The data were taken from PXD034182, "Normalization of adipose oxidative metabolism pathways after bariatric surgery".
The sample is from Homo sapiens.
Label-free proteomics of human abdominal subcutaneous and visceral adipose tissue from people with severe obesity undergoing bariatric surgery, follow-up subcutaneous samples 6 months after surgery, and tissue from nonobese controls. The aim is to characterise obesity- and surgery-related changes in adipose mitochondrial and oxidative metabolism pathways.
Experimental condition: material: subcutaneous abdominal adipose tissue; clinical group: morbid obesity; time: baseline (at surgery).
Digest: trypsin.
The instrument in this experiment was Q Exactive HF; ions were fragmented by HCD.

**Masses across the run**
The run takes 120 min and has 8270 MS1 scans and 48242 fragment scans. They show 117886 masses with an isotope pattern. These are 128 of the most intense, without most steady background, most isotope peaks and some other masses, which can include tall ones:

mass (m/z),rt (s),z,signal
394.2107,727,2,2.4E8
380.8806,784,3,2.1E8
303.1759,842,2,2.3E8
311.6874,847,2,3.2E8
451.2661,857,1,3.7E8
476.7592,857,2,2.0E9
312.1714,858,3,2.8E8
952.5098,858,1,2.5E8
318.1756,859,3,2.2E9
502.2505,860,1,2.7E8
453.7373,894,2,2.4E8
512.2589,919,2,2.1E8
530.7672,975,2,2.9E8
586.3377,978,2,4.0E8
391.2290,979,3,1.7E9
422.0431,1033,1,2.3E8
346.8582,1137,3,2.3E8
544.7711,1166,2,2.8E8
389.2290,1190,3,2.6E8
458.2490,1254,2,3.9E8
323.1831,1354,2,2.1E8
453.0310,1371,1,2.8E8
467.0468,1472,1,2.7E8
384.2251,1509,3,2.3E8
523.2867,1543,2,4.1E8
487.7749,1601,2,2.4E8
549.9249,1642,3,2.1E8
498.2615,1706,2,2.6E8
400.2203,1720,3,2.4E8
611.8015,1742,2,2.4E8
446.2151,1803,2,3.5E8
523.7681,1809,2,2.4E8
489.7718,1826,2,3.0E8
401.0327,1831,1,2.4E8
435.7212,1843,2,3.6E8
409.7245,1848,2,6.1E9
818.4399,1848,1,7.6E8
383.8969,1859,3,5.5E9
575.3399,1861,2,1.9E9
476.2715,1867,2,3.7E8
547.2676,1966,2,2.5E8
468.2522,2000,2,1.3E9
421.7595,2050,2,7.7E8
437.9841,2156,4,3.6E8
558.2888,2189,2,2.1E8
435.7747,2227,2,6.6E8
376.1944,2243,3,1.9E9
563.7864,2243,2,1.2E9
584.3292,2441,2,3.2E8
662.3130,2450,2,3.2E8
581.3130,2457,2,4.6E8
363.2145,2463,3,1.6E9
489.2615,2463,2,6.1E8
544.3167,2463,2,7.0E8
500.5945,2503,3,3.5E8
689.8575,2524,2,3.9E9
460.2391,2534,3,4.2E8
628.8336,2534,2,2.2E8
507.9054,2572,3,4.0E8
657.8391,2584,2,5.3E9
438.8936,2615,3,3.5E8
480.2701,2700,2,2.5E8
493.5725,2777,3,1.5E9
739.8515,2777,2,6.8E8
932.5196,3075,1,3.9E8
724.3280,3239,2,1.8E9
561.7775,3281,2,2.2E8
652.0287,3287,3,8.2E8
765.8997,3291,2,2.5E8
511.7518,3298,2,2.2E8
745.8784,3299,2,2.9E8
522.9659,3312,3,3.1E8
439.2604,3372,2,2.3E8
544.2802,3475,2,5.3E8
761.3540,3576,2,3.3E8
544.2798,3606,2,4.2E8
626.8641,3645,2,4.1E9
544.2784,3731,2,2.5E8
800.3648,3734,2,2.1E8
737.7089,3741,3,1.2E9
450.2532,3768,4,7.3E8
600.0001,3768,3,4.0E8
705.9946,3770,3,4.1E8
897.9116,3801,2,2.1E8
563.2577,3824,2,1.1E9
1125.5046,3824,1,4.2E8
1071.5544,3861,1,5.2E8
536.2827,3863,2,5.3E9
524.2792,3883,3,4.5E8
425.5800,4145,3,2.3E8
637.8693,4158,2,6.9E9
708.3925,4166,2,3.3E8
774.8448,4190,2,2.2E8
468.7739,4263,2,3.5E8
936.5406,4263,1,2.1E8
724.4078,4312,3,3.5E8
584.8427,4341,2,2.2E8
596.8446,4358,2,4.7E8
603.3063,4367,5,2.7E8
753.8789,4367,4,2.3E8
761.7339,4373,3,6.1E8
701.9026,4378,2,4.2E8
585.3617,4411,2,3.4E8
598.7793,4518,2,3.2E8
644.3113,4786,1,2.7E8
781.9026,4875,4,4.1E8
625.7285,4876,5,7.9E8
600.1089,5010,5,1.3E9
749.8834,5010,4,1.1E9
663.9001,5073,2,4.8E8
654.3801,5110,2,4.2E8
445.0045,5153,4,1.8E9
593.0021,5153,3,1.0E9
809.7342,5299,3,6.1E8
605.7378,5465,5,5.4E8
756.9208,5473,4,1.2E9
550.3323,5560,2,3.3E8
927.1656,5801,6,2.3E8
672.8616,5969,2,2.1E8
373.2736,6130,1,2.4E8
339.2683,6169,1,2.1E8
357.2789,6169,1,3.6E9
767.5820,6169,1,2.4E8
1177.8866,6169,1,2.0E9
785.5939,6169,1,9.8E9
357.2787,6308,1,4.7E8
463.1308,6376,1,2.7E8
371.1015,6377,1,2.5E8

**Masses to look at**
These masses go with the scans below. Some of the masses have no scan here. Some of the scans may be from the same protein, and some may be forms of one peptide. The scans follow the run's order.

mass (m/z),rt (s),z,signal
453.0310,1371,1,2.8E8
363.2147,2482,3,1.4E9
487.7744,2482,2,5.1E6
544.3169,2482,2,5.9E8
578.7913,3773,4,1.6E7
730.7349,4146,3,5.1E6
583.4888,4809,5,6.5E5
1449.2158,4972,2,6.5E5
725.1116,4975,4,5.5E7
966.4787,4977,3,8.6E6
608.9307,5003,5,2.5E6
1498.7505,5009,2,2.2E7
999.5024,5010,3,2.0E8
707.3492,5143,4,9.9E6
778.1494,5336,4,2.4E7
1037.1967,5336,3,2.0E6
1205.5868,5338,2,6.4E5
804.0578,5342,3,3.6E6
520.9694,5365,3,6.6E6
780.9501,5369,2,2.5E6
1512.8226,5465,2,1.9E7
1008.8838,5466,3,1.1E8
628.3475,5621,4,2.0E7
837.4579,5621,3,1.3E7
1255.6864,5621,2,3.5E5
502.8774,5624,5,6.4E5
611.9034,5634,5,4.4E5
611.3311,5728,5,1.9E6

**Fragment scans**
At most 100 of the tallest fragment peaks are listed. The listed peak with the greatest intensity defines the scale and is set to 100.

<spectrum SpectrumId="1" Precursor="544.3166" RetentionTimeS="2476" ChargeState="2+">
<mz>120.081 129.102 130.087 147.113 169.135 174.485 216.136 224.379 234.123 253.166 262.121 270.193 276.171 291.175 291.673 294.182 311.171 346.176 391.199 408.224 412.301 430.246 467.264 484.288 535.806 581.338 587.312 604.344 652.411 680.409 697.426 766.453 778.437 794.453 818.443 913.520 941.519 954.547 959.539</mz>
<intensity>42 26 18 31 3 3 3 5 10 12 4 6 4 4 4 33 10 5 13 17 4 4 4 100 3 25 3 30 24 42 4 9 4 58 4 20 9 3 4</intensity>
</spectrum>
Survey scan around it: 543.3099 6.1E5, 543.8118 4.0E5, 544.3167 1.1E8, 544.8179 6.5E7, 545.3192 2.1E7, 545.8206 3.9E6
Matched peaks: 484.288 [b4] | 794.453 [b7] | 680.409 [b6] | 120.081 [immonium F] | 294.182 [y2] | 147.113 [y1] | 604.344 [y5] | 129.102 [y1-H2O] | 581.338 [b5] | 652.411 [a6] | 913.520 [a8] | 130.087 [y1-NH3] | 408.224 [y3] | 391.199 [y3-NH3] | 253.166 [b2-NH3] | 234.123 [internal NF-CO] | 311.171 [internal PVN] | 941.519 [b8] | 766.453 [a7] | 270.193 [b2] | 467.264 [b4-NH3] | 818.443 [y7] | 262.121 [internal NF] | 276.171 [y2-H2O] | 291.175 [b5^2] | 535.806 [precursor-NH3^2]
Top candidate: LRVDPVNFK
Est. probability: 0.99
From: Hemoglobin subunit alpha (HBA1, P69905) (or a close relative)

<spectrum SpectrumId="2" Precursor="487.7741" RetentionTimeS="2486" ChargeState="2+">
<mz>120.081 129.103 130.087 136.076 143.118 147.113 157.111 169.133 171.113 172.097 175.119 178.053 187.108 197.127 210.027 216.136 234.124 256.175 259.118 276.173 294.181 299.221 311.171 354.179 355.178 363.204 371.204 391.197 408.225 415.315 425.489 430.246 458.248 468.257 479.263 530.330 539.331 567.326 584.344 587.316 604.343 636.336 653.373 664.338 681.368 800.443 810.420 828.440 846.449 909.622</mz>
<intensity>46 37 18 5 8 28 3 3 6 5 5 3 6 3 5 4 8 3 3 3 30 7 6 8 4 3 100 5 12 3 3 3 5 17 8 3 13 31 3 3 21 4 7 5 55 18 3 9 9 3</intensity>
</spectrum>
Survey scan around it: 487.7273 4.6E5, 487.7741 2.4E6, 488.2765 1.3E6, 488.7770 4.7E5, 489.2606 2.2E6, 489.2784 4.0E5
Relative to scan 1, the neutral mass is about 113.09 Da lighter. The two peak together, so the shorter may have broken off the longer in the ion source. Shared peaks include scan 1's y1, y2, y3 and y5. Shifted by that mass: that scan's b4 to 371.204 (b3 here), b5 to 468.257 (b4 here), b6 to 567.326 (b5 here), b7 to 681.368 (b6 here), b8 to 828.440 (b7 here).
Matched peaks: 371.204 [b3] | 681.368 [b6] | 120.081 [immonium F] | 129.103 [y1-H2O] | 567.326 [b5] | 294.181 [y2] | 147.113 [y1] | 604.343 [y5] | 130.087 [y1-NH3] | 800.443 [a7] | 468.257 [b4] | 539.331 [a5] | 408.225 [y3] | 828.440 [b7] | 354.179 [b3-NH3] | 479.263 [precursor-NH3^2] | 653.373 [a6] | 311.171 [internal PVN] | 664.338 [b6-NH3] | 391.197 [y3-NH3] | 197.127 [internal PV] | 587.316 [y5-NH3] | 256.175 [b2] | 276.173 [y2-H2O] | 810.420 [b7-H2O] | 169.133 [internal PV-CO]
Top candidate: RVDPVNFK
Est. probability: 0.99
From: Hemoglobin subunit alpha (HBA1, P69905) (or a close relative)

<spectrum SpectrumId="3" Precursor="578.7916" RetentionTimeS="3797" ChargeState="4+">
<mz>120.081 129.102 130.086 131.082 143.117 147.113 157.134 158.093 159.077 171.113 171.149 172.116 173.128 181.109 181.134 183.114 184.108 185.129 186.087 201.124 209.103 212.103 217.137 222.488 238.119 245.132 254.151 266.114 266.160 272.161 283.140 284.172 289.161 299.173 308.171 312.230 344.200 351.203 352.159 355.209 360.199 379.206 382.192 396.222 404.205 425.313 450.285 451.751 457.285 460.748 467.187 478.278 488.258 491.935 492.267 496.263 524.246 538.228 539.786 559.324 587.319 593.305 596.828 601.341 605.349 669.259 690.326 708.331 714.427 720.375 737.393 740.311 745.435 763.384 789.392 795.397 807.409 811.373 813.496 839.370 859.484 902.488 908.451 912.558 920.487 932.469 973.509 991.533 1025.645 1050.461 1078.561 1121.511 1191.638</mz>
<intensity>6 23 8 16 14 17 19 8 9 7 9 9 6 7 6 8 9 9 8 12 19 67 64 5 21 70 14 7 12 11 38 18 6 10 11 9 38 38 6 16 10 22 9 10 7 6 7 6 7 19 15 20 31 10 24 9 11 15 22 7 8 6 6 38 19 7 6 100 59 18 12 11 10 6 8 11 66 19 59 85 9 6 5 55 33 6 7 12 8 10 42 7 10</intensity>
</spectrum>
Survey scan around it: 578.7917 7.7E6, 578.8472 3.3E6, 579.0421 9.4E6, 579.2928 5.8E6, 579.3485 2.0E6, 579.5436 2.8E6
Matched peaks: 708.331 [b7] | 839.370 [b8] | 807.409 [y7] | 1078.561 [y10] | 283.140 [internal PNA] | 920.487 [y8] | 492.267 [y4] | 129.102 [y1-H2O] | 379.206 [b4] | 539.786 [y10^2] | 478.278 [b5] | 605.349 [y5] | 811.373 [a8] | 460.748 [y8^2] | 284.172 [y2] | 720.375 [y6] | 147.113 [y1] | 355.209 [y3] | 467.187 [internal HVDD] | 254.151 [internal ALS-H2O] | 143.117 [a2] | 266.160 [y2-H2O] | 737.393 [y14^2] | 991.533 [y9] | 308.171 [internal VAH] | 272.161 [internal ALS] | 491.935 [y14^3] | 360.199 [y10^3] | 299.173 [internal NAL] | 396.222 [internal PNAL] | 1191.638 [y11] | 1050.461 [b10] | 496.263 [y9^2] | 789.392 [y7-H2O] | 587.319 [y11-H2O^2] | 130.086 [y1-NH3] | 450.285 [a5] | 404.205 [y7^2] | 1121.511 [b11] | 171.113 [b2] | 973.509 [y9-H2O] | 690.326 [b7-H2O] | 902.488 [y8-H2O] | 451.751 [y8-H2O^2] | 593.305 [b6] | 352.159 [internal HVD]
Top candidate: AVAHVDDMPNALSALSDLHAHK
Est. probability: 0.99
From: Hemoglobin subunit alpha (HBA1, P69905) (or a close relative)

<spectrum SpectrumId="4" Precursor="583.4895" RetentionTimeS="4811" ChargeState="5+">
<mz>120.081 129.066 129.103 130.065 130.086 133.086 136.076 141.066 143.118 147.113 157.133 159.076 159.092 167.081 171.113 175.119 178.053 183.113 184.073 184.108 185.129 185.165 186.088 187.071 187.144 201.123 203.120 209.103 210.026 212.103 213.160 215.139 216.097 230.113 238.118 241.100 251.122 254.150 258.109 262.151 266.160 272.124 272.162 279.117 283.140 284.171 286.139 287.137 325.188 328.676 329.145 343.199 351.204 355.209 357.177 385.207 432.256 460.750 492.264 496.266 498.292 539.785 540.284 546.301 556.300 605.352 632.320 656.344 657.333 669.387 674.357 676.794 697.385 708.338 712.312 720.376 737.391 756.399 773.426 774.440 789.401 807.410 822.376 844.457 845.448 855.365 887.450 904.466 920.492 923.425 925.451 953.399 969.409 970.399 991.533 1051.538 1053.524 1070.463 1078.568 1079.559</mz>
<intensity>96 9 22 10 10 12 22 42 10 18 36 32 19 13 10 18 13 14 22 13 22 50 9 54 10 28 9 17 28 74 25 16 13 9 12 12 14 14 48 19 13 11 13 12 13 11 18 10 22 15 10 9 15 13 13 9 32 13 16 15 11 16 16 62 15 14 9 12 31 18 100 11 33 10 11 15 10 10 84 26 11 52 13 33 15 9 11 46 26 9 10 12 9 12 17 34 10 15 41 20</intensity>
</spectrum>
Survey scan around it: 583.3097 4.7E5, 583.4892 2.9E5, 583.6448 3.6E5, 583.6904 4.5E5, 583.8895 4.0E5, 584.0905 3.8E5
Relative to scan 3, the neutral mass is about 601.27 Da heavier. Recurring here: that scan's y7, y8, y8^2, y9, y9^2, y10, y10^2 and y14^2.
Matched peaks: 187.071 [b2] | 807.410 [y7] | 258.109 [b3] | 1078.568 [y10] | 159.076 [a2] | 920.492 [y8] | 129.103 [y1-H2O] | 147.113 [y1] | 991.533 [y9] | 492.264 [y4] | 540.284 [y10^2 13C] | 539.785 [y10^2] | 720.376 [y6] | 496.266 [y9^2] | 254.150 [internal ALS-H2O] | 605.352 [y5] | 272.162 [internal ALS] | 283.140 [internal PNA] | 266.160 [y2-H2O] | 460.750 [y8^2] | 355.209 [y3] | 712.312 [b14-NH3^2] | 284.171 [y2] | 789.401 [y7-H2O] | 287.137 [internal TNA] | 756.399 [b8] | 737.391 [y14^2] | 130.086 [y1-NH3] | 343.199 [internal ALSA] | 230.113 [a3]
Top candidate: ADALTNAVAHVDDM(ox)PNALSALSDLHAHK
Est. probability: 0.80
Alternatives: ADALTNAVAH(ox)VDDMPNALSALSDLHAHK, probability 0.20
Localization is not certain.
From: Hemoglobin subunit alpha (HBA1, P69905) (or a close relative)

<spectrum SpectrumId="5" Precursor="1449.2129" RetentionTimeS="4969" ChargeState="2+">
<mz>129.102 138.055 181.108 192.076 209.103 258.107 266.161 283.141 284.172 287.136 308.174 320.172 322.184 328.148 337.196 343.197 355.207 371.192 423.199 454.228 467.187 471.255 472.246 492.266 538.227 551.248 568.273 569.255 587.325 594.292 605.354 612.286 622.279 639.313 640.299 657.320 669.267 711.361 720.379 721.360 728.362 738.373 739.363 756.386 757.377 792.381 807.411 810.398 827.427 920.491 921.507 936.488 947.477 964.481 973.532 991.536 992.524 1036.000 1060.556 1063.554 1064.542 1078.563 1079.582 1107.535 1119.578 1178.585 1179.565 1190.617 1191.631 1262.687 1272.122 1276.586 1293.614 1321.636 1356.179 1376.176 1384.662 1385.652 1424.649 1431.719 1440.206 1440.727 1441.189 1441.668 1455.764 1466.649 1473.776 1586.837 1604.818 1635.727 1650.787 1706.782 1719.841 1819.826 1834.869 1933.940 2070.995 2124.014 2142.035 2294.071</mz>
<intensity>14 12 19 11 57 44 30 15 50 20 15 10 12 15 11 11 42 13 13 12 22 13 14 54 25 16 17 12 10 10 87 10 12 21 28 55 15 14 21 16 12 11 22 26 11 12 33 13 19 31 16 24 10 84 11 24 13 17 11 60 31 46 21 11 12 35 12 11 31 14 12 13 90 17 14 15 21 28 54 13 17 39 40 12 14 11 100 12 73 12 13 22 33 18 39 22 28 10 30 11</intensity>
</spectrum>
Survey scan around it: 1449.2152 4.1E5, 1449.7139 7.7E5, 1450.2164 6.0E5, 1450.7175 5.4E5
Compared with scan 3, the neutral mass is about 585.27 Da heavier. Shared peaks include that scan's y4, y5, y6, y7, y8, y9, y10 and y11. Shifted by that mass: scan 3's b2 to 756.386 (b8 here), b4 to 964.481 (b10 here), b5 to 1063.554 (b11 here), b6 to 1178.585 (b12 here), b7 to 1293.614 (b13 here).
Matched peaks: 1473.776 [y14] | 1293.614 [b13] | 605.354 [y5] | 964.481 [b10] | 1604.818 [y15] | 1063.554 [b11] | 209.103 [internal AH] | 657.320 [b7] | 492.266 [y4] | 1424.649 [b14] | 284.172 [y2] | 1078.563 [y10] | 258.107 [b3] | 355.207 [y3] | 1834.869 [y17] | 1178.585 [b12] | 1719.841 [y16] | 807.411 [y7] | 920.491 [y8] | 1191.631 [y11] | 266.161 [y2-H2O] | 2142.035 [y20] | 640.299 [b7-NH3] | 2070.995 [y19] | 756.386 [b8] | 991.536 [y9] | 936.488 [a10] | 467.187 [internal HVDD] | 1933.940 [y18] | 739.363 [b8-NH3] | 1706.782 [b17] | 720.379 [y6] | 639.313 [b7-H2O] | 287.136 [internal TNA] | 827.427 [b9] | 181.108 [internal AH-CO] | 568.273 [b6-H2O] | 1440.206 [precursor-H2O^2] | 1036.000 [y19^2] | 283.141 [internal PNA] | 1376.176 [b27^2] | 129.102 [y1-H2O] | 1262.687 [y12] | 1455.764 [y14-H2O] | 1356.179 [y26^2] | 472.246 [b5] | 810.398 [b9-NH3] | 423.199 [internal AHVD] | 1276.586 [b13-NH3] | 371.192 [b4] | 1272.122 [b25^2] | 322.184 [internal LHA] | 454.228 [b5-H2O] | 1635.727 [b16] | 569.255 [b6-NH3] | 973.532 [y9-H2O] | 337.196 [y3-H2O] | 1060.556 [y10-H2O] | 738.373 [b8-H2O] | 343.197 [a4] | 2124.014 [y20-H2O]
Top candidate: ADALTNAVAHVDDMPNALSALSDLHAHK
Est. probability: 0.99
From: Hemoglobin subunit alpha (HBA1, P69905) (or a close relative)

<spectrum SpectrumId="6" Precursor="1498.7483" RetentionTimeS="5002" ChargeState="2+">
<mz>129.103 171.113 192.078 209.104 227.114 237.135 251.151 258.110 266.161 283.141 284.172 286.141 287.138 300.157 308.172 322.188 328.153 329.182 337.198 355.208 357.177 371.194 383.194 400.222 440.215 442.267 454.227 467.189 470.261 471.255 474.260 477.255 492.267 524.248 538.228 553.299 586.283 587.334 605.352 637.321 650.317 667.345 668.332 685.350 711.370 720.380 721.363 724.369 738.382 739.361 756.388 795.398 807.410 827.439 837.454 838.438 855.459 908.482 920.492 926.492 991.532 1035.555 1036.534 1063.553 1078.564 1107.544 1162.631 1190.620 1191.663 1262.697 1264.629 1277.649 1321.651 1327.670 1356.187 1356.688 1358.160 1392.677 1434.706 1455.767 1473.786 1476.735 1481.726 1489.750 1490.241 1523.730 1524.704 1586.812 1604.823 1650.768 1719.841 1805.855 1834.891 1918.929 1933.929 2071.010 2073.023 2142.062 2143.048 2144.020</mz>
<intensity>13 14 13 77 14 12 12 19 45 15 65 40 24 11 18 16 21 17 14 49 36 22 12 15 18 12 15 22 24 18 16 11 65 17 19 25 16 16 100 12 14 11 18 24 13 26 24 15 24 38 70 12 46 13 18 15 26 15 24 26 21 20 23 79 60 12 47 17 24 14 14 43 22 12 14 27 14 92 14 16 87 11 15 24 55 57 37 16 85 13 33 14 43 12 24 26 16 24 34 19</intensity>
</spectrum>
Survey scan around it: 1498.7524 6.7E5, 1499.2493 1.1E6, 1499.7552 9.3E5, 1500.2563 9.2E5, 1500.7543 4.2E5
Compared with scan 5, the neutral mass is about 99.07 Da heavier. The peaks in common include scan 5's y14, y15, y16, y17, y18, y19, y20 and y26^2. Shifted by that mass: that scan's b3 to 357.177 (b4 here), b4 to 470.261 (b5 here), b7 to 756.388 (b8 here), b8 to 855.459 (b9 here), b9 to 926.492 (b10 here).
Matched peaks: 605.352 [y5] | 1392.677 [b14] | 1473.786 [y14] | 1604.823 [y15] | 1063.553 [b11] | 209.104 [internal AH] | 756.388 [b8] | 492.267 [y4] | 284.172 [y2] | 1078.564 [y10] | 1523.730 [b15] | 1490.241 [precursor-NH3^2] | 355.208 [y3] | 1162.631 [b12] | 807.410 [y7] | 266.161 [y2-H2O] | 1834.891 [y17] | 1277.649 [b13] | 286.141 [b3] | 739.361 [b8-NH3] | 357.177 [b4] | 2143.048 [y20 13C] | 1719.841 [y16] | 1356.688 [y26^2 13C] | 2071.010 [y19] | 926.492 [b10] | 720.380 [y6] | 855.459 [b9] | 553.299 [b6-H2O] | 1191.663 [y11] | 1489.750 [precursor-H2O^2] | 287.138 [internal TNA] | 470.261 [b5] | 685.350 [b7] | 1933.929 [y18] | 920.492 [y8] | 2142.062 [y20] | 738.382 [b8-H2O] | 467.189 [internal HVDD] | 1321.651 [b26^2] | 371.194 [internal ADAL] | 991.532 [y9] | 1035.555 [a11] | 258.110 [internal ADA] | 668.332 [b7-NH3] | 308.172 [internal VAH] | 837.454 [b9-H2O] | 329.182 [a4] | 1586.812 [y15-H2O] | 1455.767 [y14-H2O] | 322.188 [internal LHA] | 474.260 [y4-H2O] | 283.141 [internal PNA] | 400.222 [internal ALTN] | 908.482 [b10-H2O] | 838.438 [b9-NH3] | 171.113 [b2] | 1262.697 [y12] | 1356.187 [y26^2] | 1805.855 [b18] | 337.198 [y3-H2O] | 129.103 [y1-H2O] | 442.267 [a5] | 251.151 [internal LH] | 1918.929 [b19] | 237.135 [internal HV] | 667.345 [b7-H2O] | 300.157 [internal DAL]
Top candidate: VADALTNAVAHVDDMPNALSALSDLHAHK
Est. probability: 0.99
From: Hemoglobin subunit alpha (HBA1, P69905) (or a close relative)

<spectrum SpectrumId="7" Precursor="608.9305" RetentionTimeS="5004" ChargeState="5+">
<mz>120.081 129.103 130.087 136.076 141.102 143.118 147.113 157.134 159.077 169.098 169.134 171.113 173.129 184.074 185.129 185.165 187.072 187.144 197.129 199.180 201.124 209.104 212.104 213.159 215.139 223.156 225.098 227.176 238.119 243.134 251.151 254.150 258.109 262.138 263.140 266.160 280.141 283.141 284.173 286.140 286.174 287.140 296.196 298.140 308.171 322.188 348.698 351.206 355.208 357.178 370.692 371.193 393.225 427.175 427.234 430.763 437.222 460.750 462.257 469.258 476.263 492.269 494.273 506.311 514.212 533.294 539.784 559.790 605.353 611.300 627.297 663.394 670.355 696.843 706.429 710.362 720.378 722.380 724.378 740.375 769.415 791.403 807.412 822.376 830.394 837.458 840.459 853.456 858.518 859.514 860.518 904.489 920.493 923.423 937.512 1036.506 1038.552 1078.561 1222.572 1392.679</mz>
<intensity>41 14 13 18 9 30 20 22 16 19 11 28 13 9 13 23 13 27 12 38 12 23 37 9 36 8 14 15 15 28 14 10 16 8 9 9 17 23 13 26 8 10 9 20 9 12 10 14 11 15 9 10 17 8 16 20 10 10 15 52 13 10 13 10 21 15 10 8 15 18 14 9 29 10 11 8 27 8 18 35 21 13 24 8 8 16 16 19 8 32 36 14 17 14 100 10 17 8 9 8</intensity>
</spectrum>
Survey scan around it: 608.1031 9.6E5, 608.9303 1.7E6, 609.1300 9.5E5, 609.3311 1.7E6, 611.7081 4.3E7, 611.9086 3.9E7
Matched peaks: 937.512 [y9] | 469.258 [y9^2] | 120.081 [immonium F] | 199.180 [a2] | 740.375 [b6] | 670.355 [y6] | 514.212 [internal LSH(ox)C(cam)] | 769.415 [y7] | 147.113 [y1] | 298.140 [internal PAE] | 853.456 [b7] | 1038.552 [y10] | 280.141 [internal AAH] | 920.493 [y9-NH3] | 393.225 [internal LAAH] | 427.234 [b7^2] | 840.459 [y8] | 462.257 [y4] | 227.176 [b2] | 533.294 [y5] | 129.103 [y1-H2O] | 627.297 [b5] | 130.087 [y1-NH3] | 476.263 [internal PAVHA] | 322.188 [internal AHL] | 460.750 [y9-NH3^2] | 308.171 [internal AVH] | 370.692 [b6^2] | 296.196 [b3-H2O] | 262.138 [y2] | 427.175 [internal H(ox)C(cam)L]
Top candidate: LLSH(ox)C(cam)LLVTLAAHLPAEFTPAVHASLDK
Est. probability: 0.35
Alternatives: other, probability 0.65
From: Hemoglobin subunit alpha (HBA1, P69905) (or a close relative), if the peptide is right

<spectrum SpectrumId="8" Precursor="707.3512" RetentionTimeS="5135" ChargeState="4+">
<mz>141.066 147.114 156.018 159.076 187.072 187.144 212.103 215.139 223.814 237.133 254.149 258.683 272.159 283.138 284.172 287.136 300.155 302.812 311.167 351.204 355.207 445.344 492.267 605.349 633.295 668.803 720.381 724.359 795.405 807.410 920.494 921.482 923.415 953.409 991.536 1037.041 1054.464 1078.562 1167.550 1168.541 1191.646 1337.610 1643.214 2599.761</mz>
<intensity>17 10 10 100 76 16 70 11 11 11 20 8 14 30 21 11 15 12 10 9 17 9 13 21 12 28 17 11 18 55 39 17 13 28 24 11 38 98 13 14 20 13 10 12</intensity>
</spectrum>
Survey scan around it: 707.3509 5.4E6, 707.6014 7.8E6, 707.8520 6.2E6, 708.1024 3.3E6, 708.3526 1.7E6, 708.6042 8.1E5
Compared with scan 5, this peptide measures about 71.04 Da lighter. Recurring here: that scan's y4, y5, y6, y7, y8, y9, y10 and y11. Moved by the same mass: scan 5's b3 to 187.072 (b2 here), b4 to 300.155 (b3 here).
Matched peaks: 159.076 [a2] | 1078.562 [y10] | 187.072 [b2] | 212.103 [internal PN] | 807.410 [y7] | 920.494 [y8] | 283.138 [internal PNA] | 991.536 [y9] | 605.349 [y5] | 284.172 [y2] | 1191.646 [y11] | 720.381 [y6] | 355.207 [y3] | 187.144 [internal LT-CO] | 300.155 [b3] | 272.159 [a3] | 492.267 [y4] | 215.139 [internal LT] | 287.136 [internal TNA] | 237.133 [internal HV] | 147.114 [y1]
Top candidate: DALTNAVAHVDDMPNALSALSDLHAHK
Est. probability: 0.99
From: Hemoglobin subunit alpha (HBA1, P69905) (or a close relative)

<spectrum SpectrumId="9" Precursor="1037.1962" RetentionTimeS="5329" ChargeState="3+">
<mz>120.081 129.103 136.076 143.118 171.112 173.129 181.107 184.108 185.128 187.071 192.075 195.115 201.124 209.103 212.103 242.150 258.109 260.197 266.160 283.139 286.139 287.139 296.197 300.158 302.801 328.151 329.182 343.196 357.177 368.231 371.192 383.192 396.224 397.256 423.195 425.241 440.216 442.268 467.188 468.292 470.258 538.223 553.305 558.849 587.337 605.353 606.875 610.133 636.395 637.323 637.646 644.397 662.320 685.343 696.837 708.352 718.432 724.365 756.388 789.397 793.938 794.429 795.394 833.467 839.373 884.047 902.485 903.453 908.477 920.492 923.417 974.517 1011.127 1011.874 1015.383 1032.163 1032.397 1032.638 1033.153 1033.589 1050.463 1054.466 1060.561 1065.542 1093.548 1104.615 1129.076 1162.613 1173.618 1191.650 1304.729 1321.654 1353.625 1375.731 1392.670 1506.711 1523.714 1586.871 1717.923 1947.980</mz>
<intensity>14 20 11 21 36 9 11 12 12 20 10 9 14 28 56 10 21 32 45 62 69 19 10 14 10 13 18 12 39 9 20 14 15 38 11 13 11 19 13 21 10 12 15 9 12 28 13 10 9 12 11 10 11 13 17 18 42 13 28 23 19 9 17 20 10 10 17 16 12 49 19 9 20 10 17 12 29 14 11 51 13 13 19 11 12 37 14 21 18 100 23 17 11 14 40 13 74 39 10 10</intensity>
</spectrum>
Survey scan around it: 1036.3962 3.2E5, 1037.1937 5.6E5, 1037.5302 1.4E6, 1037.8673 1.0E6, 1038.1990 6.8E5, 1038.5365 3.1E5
Relative to scan 6, the neutral mass is about 113.08 Da heavier. Shared peaks include scan 6's b4, b5, b7, b8, b12, b14, b15 and b26^2. Shifted by that mass: that scan's y2 to 397.256 (y3 here), y3 to 468.292 (y4 here), y4 to 605.353 (y5 here), y5 to 718.432 (y6 here), y6 to 833.467 (y7 here).
Matched peaks: 1191.650 [y11] | 1523.714 [b15] | 286.139 [b3] | 283.139 [internal PNA] | 212.103 [internal PN] | 1033.589 [y9] | 920.492 [y8] | 266.160 [internal HK] | 718.432 [y6] | 1392.670 [b14] | 1586.871 [y15] | 357.177 [b4] | 397.256 [y3] | 1104.615 [y10] | 171.112 [b2] | 260.197 [y2] | 209.103 [internal AH] | 605.353 [y5] | 756.388 [b8] | 1304.729 [y12] | 258.109 [internal ADA] | 143.118 [a2] | 468.292 [y4] | 1162.613 [b12] | 371.192 [internal ADAL] | 833.467 [y7] | 187.071 [internal AD] | 793.938 [y15^2] | 442.268 [a5] | 329.182 [a4] | 1173.618 [y11-H2O] | 696.837 [b14^2] | 902.485 [y8-H2O] | 1321.654 [b26^2] | 903.453 [y8-NH3] | 553.305 [b6-H2O] | 396.224 [internal PNAL] | 201.124 [internal LS] | 1506.711 [b15-NH3] | 685.343 [b7] | 467.188 [internal HVDD] | 185.128 [internal AL] | 184.108 [internal PN-CO] | 908.477 [b10-H2O] | 343.196 [internal ALSA] | 181.107 [internal AH-CO] | 423.195 [internal AHVD] | 1947.980 [y18] | 470.258 [b5] | 242.150 [internal AVA] | 1717.923 [y16] | 173.129 [internal LS-CO]
Top candidate: VADALTNAVAHVDDMPNALSALSDLHAHKL
Est. probability: 0.99
From: Hemoglobin subunit alpha (HBA1, P69905) (or a close relative)

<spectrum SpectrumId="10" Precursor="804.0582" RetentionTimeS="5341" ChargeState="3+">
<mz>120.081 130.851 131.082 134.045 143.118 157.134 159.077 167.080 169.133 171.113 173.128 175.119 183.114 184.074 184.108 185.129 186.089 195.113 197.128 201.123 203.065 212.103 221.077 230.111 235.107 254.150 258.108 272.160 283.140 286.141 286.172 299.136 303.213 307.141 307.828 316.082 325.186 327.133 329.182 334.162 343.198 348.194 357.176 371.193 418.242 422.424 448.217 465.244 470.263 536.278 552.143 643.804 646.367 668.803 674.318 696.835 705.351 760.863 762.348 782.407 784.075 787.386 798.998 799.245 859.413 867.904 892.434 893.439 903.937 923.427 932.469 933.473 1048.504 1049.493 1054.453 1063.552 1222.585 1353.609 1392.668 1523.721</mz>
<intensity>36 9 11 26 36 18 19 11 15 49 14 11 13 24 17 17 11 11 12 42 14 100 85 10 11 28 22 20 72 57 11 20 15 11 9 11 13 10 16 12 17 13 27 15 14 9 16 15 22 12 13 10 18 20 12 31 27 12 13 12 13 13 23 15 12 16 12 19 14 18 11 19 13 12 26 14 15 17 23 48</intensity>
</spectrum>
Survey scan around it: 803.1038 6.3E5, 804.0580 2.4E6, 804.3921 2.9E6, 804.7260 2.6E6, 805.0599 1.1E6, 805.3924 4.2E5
Against scan 6, the neutral mass is about 586.33 Da lighter. Shared peaks include scan 6's b2, b3, b4, b5, b11, b14 and b15. Moved by the same mass: scan 6's y7 to 221.077 (y2 here), y8 to 334.162 (y3 here).
Matched peaks: 221.077 [y2] | 283.140 [internal PNA] | 286.141 [b3] | 171.113 [b2] | 1523.721 [b15] | 143.118 [a2] | 696.835 [b14^2] | 254.150 [internal ALS-H2O] | 357.176 [b4] | 134.045 [y1] | 1392.668 [b14] | 258.108 [internal ADA] | 470.263 [b5] | 272.160 [internal ALS] | 343.198 [internal ALSA] | 329.182 [a4] | 867.904 [b17^2] | 371.193 [internal ADAL] | 203.065 [y2-H2O] | 1063.552 [b11] | 762.348 [b15^2] | 859.413 [b17-NH3^2] | 334.162 [y3]
Top candidate: VADALTNAVAHVDDMPNALSALSD
Est. probability: 0.90
From: Hemoglobin subunit alpha (HBA1, P69905) (or a close relative)

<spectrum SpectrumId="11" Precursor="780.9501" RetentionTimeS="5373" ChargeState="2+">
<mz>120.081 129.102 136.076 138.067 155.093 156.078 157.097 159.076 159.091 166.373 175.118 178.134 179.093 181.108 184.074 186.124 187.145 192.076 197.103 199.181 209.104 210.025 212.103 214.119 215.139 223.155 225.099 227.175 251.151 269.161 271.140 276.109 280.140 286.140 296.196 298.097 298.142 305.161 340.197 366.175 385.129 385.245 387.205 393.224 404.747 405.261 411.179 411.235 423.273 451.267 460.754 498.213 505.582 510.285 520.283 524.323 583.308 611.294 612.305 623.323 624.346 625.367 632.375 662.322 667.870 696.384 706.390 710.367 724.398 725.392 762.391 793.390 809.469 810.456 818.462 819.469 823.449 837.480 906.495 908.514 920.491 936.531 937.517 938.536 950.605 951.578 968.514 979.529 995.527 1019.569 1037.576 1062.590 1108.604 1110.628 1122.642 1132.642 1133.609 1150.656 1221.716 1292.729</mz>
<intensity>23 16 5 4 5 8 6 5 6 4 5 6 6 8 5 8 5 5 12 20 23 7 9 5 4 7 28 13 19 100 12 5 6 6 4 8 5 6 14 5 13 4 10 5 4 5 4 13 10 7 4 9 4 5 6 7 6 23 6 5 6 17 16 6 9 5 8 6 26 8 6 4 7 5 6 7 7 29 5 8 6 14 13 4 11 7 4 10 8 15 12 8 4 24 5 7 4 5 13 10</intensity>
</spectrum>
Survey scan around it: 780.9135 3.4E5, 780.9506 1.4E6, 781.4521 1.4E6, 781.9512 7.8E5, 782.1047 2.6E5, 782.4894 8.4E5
Matched peaks: 269.161 [y2] | 837.480 [b7] | 225.099 [internal SH] | 724.398 [y13^2] | 1110.628 [y10] | 611.294 [b5] | 209.104 [internal AH] | 199.181 [a2] | 251.151 [y2-H2O] | 625.367 [y6] | 1019.569 [b9-H2O] | 936.531 [b8] | 340.197 [y3] | 1221.716 [b11] | 385.129 [internal SHC(cam)] | 411.235 [y4] | 227.175 [b2] | 197.103 [internal SH-CO] | 1037.576 [b9] | 950.605 [y9] | 423.273 [a4] | 387.205 [internal C(cam)LL] | 1292.729 [b12] | 498.213 [internal LSHC(cam)] | 667.870 [y12^2] | 181.108 [internal AH-CO] | 298.097 [internal HC(cam)] | 706.390 [b13-H2O^2] | 809.469 [a7] | 451.267 [b4] | 1132.642 [b10-H2O] | 524.323 [y5] | 819.469 [b7-H2O] | 280.140 [internal AAH] | 624.346 [y11^2] | 393.224 [y4-H2O] | 187.145 [internal TL-CO] | 1150.656 [b10] | 510.285 [b9-H2O^2] | 296.196 [b3-H2O] | 411.179 [internal HC(cam)L] | 385.245 [internal VTLA] | 215.139 [internal TL]
Top candidate: LLSHC(cam)LLVTLAAHL
Est. probability: 0.99
From: Hemoglobin subunit alpha (HBA1, P69905) (or a close relative)

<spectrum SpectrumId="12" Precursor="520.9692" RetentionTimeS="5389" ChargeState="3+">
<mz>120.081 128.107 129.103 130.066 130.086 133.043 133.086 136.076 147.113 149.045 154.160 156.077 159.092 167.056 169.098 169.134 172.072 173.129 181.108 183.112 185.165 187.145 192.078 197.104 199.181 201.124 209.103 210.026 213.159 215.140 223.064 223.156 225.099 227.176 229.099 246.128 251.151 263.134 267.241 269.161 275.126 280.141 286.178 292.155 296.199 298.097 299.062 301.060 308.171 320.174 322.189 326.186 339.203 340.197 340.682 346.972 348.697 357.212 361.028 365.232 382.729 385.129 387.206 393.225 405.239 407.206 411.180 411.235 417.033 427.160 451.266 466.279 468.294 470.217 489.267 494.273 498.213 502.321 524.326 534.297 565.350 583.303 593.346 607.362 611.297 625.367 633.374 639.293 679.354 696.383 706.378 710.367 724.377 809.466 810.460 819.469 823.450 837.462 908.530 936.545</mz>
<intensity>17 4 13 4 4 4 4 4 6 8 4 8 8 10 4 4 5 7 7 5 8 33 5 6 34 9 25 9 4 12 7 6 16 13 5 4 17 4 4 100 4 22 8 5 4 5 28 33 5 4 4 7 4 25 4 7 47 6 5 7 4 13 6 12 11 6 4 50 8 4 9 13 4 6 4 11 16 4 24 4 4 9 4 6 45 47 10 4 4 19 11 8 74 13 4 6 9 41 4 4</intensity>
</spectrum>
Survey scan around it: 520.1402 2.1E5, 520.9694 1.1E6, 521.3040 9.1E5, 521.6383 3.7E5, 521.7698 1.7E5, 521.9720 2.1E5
Same neutral mass as scan 11, in a different charge state and at about the same time. Recurring here: scan 11's b2, b4, b5, b7, y2, y3, y4 and y6.
Matched peaks: 269.161 [y2] | 724.377 [b6] | 411.235 [y4] | 625.367 [y6] | 611.297 [b5] | 837.462 [b7] | 199.181 [a2] | 187.145 [internal TL-CO] | 209.103 [internal AH] | 340.197 [y3] | 280.141 [internal AAH] | 696.383 [a6] | 251.151 [y2-H2O] | 498.213 [internal LSHC(cam)] | 225.099 [internal SH] | 809.466 [a7] | 227.176 [b2] | 385.129 [internal SHC(cam)] | 393.225 [y4-H2O] | 215.140 [internal TL] | 201.124 [internal LS] | 451.266 [b4] | 583.303 [a5] | 286.178 [internal TLA] | 185.165 [internal LV-CO] | 173.129 [internal LS-CO] | 181.108 [internal AH-CO] | 197.104 [internal SH-CO] | 387.206 [internal C(cam)LL] | 357.212 [internal TLAA] | 298.097 [internal HC(cam)] | 183.112 [internal LS-H2O] | 411.180 [internal HC(cam)L] | 296.199 [b3-H2O] | 322.189 [y3-H2O] | 133.043 [immonium C(cam)] | 213.159 [internal LV]
Top candidate: LLSHC(cam)LLVTLAAHL
Est. probability: 0.99
From: Hemoglobin subunit alpha (HBA1, P69905) (or a close relative)

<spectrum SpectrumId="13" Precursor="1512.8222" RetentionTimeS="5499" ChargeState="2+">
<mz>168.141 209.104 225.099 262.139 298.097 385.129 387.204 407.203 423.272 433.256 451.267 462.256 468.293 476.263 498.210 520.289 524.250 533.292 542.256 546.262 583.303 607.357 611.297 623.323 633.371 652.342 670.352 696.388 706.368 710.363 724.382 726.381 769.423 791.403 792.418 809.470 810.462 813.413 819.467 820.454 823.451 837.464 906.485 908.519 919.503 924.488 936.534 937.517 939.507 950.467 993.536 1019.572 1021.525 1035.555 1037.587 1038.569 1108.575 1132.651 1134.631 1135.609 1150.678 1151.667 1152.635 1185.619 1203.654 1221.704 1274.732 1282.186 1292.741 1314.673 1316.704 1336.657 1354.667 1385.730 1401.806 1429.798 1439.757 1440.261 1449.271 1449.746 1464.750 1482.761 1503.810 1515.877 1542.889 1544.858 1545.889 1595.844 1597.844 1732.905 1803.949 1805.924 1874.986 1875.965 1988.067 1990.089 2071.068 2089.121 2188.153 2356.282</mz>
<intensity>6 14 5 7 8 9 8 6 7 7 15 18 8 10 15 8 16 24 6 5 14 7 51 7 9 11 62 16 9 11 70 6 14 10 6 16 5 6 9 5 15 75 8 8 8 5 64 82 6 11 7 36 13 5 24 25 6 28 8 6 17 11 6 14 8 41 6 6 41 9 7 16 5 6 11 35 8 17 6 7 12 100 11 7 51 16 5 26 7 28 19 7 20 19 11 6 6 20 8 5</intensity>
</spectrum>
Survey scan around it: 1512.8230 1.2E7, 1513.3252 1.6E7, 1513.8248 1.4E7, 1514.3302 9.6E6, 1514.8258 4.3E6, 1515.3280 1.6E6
Compared with scan 12, this peptide measures about 1463.74 Da heavier. Recurring here: scan 12's b4, b5, b6 and b7. Moved by the same mass: that scan's y2 to 1732.905 (y16 here), y3 to 1803.949 (y17 here), y4 to 1874.986 (y18 here), y6 to 2089.121 (y20 here).
Matched peaks: 1482.761 [y14] | 937.517 [y9] | 837.464 [b7] | 724.382 [b6] | 936.534 [b8] | 670.352 [y6] | 611.297 [b5] | 1542.889 [b14] | 1292.741 [b12] | 1221.704 [b11] | 1019.572 [b9-H2O] | 1429.798 [b13] | 1132.651 [b10-H2O] | 1732.905 [y16] | 1595.844 [y15] | 1038.569 [y10] | 1037.587 [b9] | 533.292 [y5] | 2089.121 [y20] | 1874.986 [y18] | 1803.949 [y17] | 462.256 [y4] | 1440.261 [b27^2 13C] | 1150.678 [b10] | 809.470 [a7] | 696.388 [a6] | 498.210 [internal LSHC(cam)] | 451.267 [b4] | 769.423 [y7] | 583.303 [a5] | 1185.619 [y11] | 209.104 [internal AH] | 1021.525 [y10-NH3] | 1464.750 [y14-H2O] | 1401.806 [a13] | 652.342 [y6-H2O] | 1988.067 [y19] | 1503.810 [precursor-H2O^2] | 476.263 [internal PAVHA] | 385.129 [internal SHC(cam)] | 706.368 [b6-H2O] | 1314.673 [y12] | 819.467 [b7-H2O] | 298.097 [internal HC(cam)] | 919.503 [y9-H2O] | 2188.153 [y21] | 1439.757 [b27^2] | 387.204 [internal C(cam)LL] | 423.272 [a4] | 1316.704 [b25-H2O^2] | 433.256 [b4-H2O] | 262.139 [y2] | 1385.730 [y13] | 1282.186 [b24^2] | 1274.732 [b12-H2O] | 1035.555 [b19-H2O^2] | 225.099 [internal SH]
Top candidate: LLSHC(cam)LLVTLAAHLPAEFTPAVHASLDK
Est. probability: 0.99
From: Hemoglobin subunit alpha (HBA1, P69905) (or a close relative)

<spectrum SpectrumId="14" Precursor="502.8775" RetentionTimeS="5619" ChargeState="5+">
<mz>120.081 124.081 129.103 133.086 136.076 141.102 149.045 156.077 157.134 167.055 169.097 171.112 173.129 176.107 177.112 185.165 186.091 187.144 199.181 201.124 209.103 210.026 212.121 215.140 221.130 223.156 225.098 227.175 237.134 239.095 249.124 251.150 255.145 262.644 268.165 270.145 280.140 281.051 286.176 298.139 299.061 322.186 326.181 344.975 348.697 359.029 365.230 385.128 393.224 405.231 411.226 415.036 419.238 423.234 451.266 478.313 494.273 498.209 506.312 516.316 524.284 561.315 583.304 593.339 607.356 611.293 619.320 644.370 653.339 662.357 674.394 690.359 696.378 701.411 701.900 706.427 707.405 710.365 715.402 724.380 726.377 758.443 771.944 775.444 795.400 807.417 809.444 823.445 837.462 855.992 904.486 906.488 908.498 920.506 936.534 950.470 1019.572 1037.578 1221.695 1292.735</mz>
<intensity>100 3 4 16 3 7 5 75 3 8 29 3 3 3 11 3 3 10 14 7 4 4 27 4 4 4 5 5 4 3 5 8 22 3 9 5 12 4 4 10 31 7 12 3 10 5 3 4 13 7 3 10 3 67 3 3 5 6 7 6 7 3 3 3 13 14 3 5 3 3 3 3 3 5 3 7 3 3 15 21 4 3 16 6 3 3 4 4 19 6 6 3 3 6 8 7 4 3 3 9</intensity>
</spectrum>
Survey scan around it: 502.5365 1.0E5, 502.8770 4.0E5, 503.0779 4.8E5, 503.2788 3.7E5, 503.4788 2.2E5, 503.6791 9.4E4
Against scan 13, the neutral mass is about 514.28 Da lighter. Recurring here: that scan's b4, b5, b6, b7, b8, b9, b11 and b12. Shifted by that mass: scan 13's y6 to 156.077 (y1 here), y7 to 255.145 (y2 here), y9 to 423.234 (y4 here), y10 to 524.284 (y5 here).
Matched peaks: 120.081 [immonium F] | 156.077 [y1] | 423.234 [y4] | 169.097 [internal PA] | 212.121 [y4^2] | 255.145 [y2] | 724.380 [b6] | 837.462 [b7] | 771.944 [b14^2] | 715.402 [b13^2] | 199.181 [a2] | 611.293 [b5] | 393.224 [internal LAAH] | 280.140 [internal AAH] | 326.181 [y3] | 187.144 [internal TL-CO] | 298.139 [internal PAE] | 1292.735 [b12] | 268.165 [internal PAV] | 936.534 [b8] | 251.150 [internal HL] | 950.470 [y9-H2O] | 524.284 [y5] | 322.186 [internal AHL] | 201.124 [internal LS] | 141.102 [internal PA-CO] | 498.209 [internal LSHC(cam)] | 920.506 [b17^2] | 855.992 [b16^2] | 227.175 [b2] | 225.098 [internal SH] | 270.145 [internal TPA] | 249.124 [internal FT] | 1019.572 [b9-H2O] | 209.103 [internal AH] | 385.128 [internal SHC(cam)] | 221.130 [internal FT-CO] | 223.156 [internal HL-CO] | 215.140 [internal TL] | 286.176 [internal TLA] | 237.134 [y2-H2O] | 1037.578 [b9] | 1221.695 [b11] | 451.266 [b4] | 173.129 [internal LS-CO] | 262.644 [y5^2] | 583.304 [a5] | 411.226 [internal LPAE] | 419.238 [b7^2] | 171.112 [internal AV] | 653.339 [y6-H2O]
Top candidate: LLSHC(cam)LLVTLAAHLPAEFTPAVH
Est. probability: 0.99
From: Hemoglobin subunit alpha (HBA1, P69905) (or a close relative)

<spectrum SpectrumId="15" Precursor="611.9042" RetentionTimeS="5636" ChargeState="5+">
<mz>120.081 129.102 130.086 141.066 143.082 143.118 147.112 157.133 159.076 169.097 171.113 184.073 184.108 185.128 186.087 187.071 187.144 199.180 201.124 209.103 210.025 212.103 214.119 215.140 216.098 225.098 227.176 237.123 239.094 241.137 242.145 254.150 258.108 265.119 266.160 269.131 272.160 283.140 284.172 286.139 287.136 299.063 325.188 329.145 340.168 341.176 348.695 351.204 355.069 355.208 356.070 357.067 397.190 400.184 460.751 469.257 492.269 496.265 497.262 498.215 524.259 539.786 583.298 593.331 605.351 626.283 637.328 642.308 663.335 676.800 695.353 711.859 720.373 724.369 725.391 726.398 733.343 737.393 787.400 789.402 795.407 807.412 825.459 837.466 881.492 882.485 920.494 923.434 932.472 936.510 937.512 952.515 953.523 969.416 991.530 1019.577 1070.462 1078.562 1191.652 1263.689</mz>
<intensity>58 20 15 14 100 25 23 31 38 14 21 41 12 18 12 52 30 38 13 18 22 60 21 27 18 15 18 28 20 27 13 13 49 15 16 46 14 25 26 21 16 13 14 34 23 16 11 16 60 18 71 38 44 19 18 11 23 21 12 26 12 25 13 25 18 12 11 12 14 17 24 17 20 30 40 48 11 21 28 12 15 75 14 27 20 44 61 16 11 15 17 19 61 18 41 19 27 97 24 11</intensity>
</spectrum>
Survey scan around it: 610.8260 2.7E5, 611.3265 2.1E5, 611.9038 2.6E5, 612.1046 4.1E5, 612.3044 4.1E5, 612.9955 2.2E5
Against scan 6, this peptide measures about 59.00 Da heavier. The peaks in common include scan 6's y4, y5, y6, y7, y8, y9, y10 and y11.
Matched peaks: 143.082 [b1] | 1078.562 [y10] | 807.412 [y7] | 920.494 [y8] | 258.108 [internal ADA] | 991.530 [y9] | 329.145 [b3] | 284.172 [y2] | 283.140 [internal PNA] | 539.786 [y10^2] | 1191.652 [y11] | 147.112 [y1] | 492.269 [y4] | 496.265 [y9^2] | 737.393 [y14^2] | 214.119 [b2] | 720.373 [y6] | 129.102 [y1-H2O] | 400.184 [b4] | 355.208 [y3] | 605.351 [y5] | 460.751 [y8^2] | 266.160 [y2-H2O] | 287.136 [internal TNA] | 130.086 [y1-NH3] | 272.160 [internal ALS] | 254.150 [internal ALS-H2O] | 789.402 [y7-H2O]
Top candidate: (carb)-VADALTNAVAHVDDM(ox)PNALSALSDLHAHK
Est. probability: 0.70
Alternatives: (carb)-VADALTNAVAH(ox)VDDMPNALSALSDLHAHK, probability 0.15; other, probability 0.15
Localization is not certain.
From: Hemoglobin subunit alpha (HBA1, P69905) (or a close relative)

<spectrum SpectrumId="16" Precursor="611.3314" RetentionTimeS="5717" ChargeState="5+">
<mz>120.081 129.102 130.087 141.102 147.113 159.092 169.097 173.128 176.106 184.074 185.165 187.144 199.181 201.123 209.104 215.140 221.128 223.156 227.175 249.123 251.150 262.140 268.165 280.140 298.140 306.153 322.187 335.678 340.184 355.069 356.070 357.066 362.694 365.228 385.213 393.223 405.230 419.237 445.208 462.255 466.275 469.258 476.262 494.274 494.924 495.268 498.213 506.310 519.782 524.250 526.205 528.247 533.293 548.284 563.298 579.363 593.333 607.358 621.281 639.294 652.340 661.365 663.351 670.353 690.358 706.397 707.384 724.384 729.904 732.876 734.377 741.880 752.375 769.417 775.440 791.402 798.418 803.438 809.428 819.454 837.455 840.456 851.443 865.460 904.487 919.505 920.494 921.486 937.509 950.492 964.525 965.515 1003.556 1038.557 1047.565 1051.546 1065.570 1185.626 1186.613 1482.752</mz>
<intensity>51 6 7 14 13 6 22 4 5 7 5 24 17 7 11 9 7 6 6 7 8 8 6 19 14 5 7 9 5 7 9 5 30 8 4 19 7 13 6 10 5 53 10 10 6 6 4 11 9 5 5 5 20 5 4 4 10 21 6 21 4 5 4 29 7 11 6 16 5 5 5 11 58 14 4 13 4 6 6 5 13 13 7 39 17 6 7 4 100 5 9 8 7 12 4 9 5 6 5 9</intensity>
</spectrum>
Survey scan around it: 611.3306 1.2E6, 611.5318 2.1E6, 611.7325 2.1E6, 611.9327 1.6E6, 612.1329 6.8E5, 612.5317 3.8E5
Against scan 13, this peptide measures about 27.99 Da heavier. Recurring here: that scan's y4, y5, y6, y7, y9, y10, y11 and y14. Moved by the same mass: that scan's b5 to 639.294, b6 to 752.375, b7 to 865.460, b8 to 964.525, b9 to 1065.570.
Matched peaks: 937.509 [y9] | 752.375 [b6] | 469.258 [y9^2] | 120.081 [immonium F] | 865.460 [b7] | 670.353 [y6] | 187.144 [internal TL-CO] | 169.097 [internal PA] | 639.294 [b5] | 533.293 [y5] | 280.140 [internal AAH] | 393.223 [internal LAAH] | 904.487 [y25^3] | 724.384 [a6] | 298.140 [internal PAE] | 141.102 [internal PA-CO] | 769.417 [y7] | 147.113 [y1] | 840.456 [y8] | 419.237 [internal AHLP] | 1038.557 [y10] | 741.880 [y14^2] | 209.104 [internal AH] | 462.255 [y4] | 476.262 [internal PAVHA] | 335.678 [y6^2] | 519.782 [y10^2] | 964.525 [b8] | 1482.752 [y14] | 215.140 [internal TL] | 251.150 [internal HL] | 262.140 [y2] | 322.187 [internal AHL] | 221.128 [internal FT-CO] | 249.123 [internal FT] | 201.123 [internal LS] | 130.087 [y1-NH3] | 129.102 [y1-H2O] | 227.175 [a2] | 1185.626 [y11] | 494.924 [y14^3] | 919.505 [y9-H2O] | 268.165 [internal PAV] | 445.208 [internal PAEF] | 223.156 [internal HL-CO] | 621.281 [b5-H2O] | 1065.570 [b9] | 732.876 [y14-H2O^2] | 498.213 [internal LSHC(cam)] | 1047.565 [b9-H2O] | 798.418 [y15^2] | 385.213 [y7^2] | 652.340 [y6-H2O] | 173.128 [internal LS-CO] | 663.351 [y19^3]
Top candidate: (fo)-LLSHC(cam)LLVTLAAHLPAEFTPAVHASLDK
Est. probability: 0.55
Alternatives: LLS(fo)HC(cam)LLVTLAAHLPAEFTPAVHASLDK, probability 0.30; other, probability 0.15
Localization is not certain.
From: Hemoglobin subunit alpha (HBA1, P69905) (or a close relative)

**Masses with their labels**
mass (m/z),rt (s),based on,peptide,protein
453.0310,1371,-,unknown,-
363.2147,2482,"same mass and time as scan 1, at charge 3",LRVDPVNFK,HBA1 (or a close relative)
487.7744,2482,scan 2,RVDPVNFK,HBA1 (or a close relative)
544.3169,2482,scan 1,LRVDPVNFK,HBA1 (or a close relative)
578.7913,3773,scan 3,AVAHVDDMPNALSALSDLHAHK,HBA1 (or a close relative)
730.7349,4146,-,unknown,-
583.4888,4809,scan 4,ADALTNAVAHVDDM(ox)PNALSALSDLHAHK (site uncertain),HBA1 (or a close relative)
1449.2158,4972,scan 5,ADALTNAVAHVDDMPNALSALSDLHAHK,HBA1 (or a close relative)
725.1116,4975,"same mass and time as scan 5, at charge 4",ADALTNAVAHVDDMPNALSALSDLHAHK,HBA1 (or a close relative)
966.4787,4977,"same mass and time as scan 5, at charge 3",ADALTNAVAHVDDMPNALSALSDLHAHK,HBA1 (or a close relative)
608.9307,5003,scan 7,LLSH(ox)C(cam)LLVTLAAHLPAEFTPAVHASLDK (only a guess),"HBA1 (or a close relative), if the peptide is right"
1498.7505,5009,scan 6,VADALTNAVAHVDDMPNALSALSDLHAHK,HBA1 (or a close relative)
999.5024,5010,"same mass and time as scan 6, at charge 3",VADALTNAVAHVDDMPNALSALSDLHAHK,HBA1 (or a close relative)
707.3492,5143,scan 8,DALTNAVAHVDDMPNALSALSDLHAHK,HBA1 (or a close relative)
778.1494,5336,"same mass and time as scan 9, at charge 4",VADALTNAVAHVDDMPNALSALSDLHAHKL,HBA1 (or a close relative)
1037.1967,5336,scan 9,VADALTNAVAHVDDMPNALSALSDLHAHKL,HBA1 (or a close relative)
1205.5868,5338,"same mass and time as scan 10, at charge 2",VADALTNAVAHVDDMPNALSALSD,HBA1 (or a close relative)
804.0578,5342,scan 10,VADALTNAVAHVDDMPNALSALSD,HBA1 (or a close relative)
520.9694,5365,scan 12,LLSHC(cam)LLVTLAAHL,HBA1 (or a close relative)
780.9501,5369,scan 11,LLSHC(cam)LLVTLAAHL,HBA1 (or a close relative)
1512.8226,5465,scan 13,LLSHC(cam)LLVTLAAHLPAEFTPAVHASLDK,HBA1 (or a close relative)
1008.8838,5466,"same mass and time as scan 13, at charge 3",LLSHC(cam)LLVTLAAHLPAEFTPAVHASLDK,HBA1 (or a close relative)
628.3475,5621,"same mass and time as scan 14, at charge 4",LLSHC(cam)LLVTLAAHLPAEFTPAVH,HBA1 (or a close relative)
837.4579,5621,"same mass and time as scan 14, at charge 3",LLSHC(cam)LLVTLAAHLPAEFTPAVH,HBA1 (or a close relative)
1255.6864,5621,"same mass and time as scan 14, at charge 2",LLSHC(cam)LLVTLAAHLPAEFTPAVH,HBA1 (or a close relative)
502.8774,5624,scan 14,LLSHC(cam)LLVTLAAHLPAEFTPAVH,HBA1 (or a close relative)
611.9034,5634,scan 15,(carb)-VADALTNAVAHVDDM(ox)PNALSALSDLHAHK (site uncertain),HBA1 (or a close relative)
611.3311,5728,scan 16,(fo)-LLSHC(cam)LLVTLAAHLPAEFTPAVHASLDK (site uncertain),HBA1 (or a close relative)

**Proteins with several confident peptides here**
- Scans 1, 2, 3, 4, 5, 6, 8, 9, 10, 11, 12, 13, 14, 15 and 16: 11 peptides of Hemoglobin subunit alpha (HBA1, P69905). These scans cover residues 63-128 of its 142 residues. 2 of the peptides could also come from a close relative. Scan 7 may belong here too.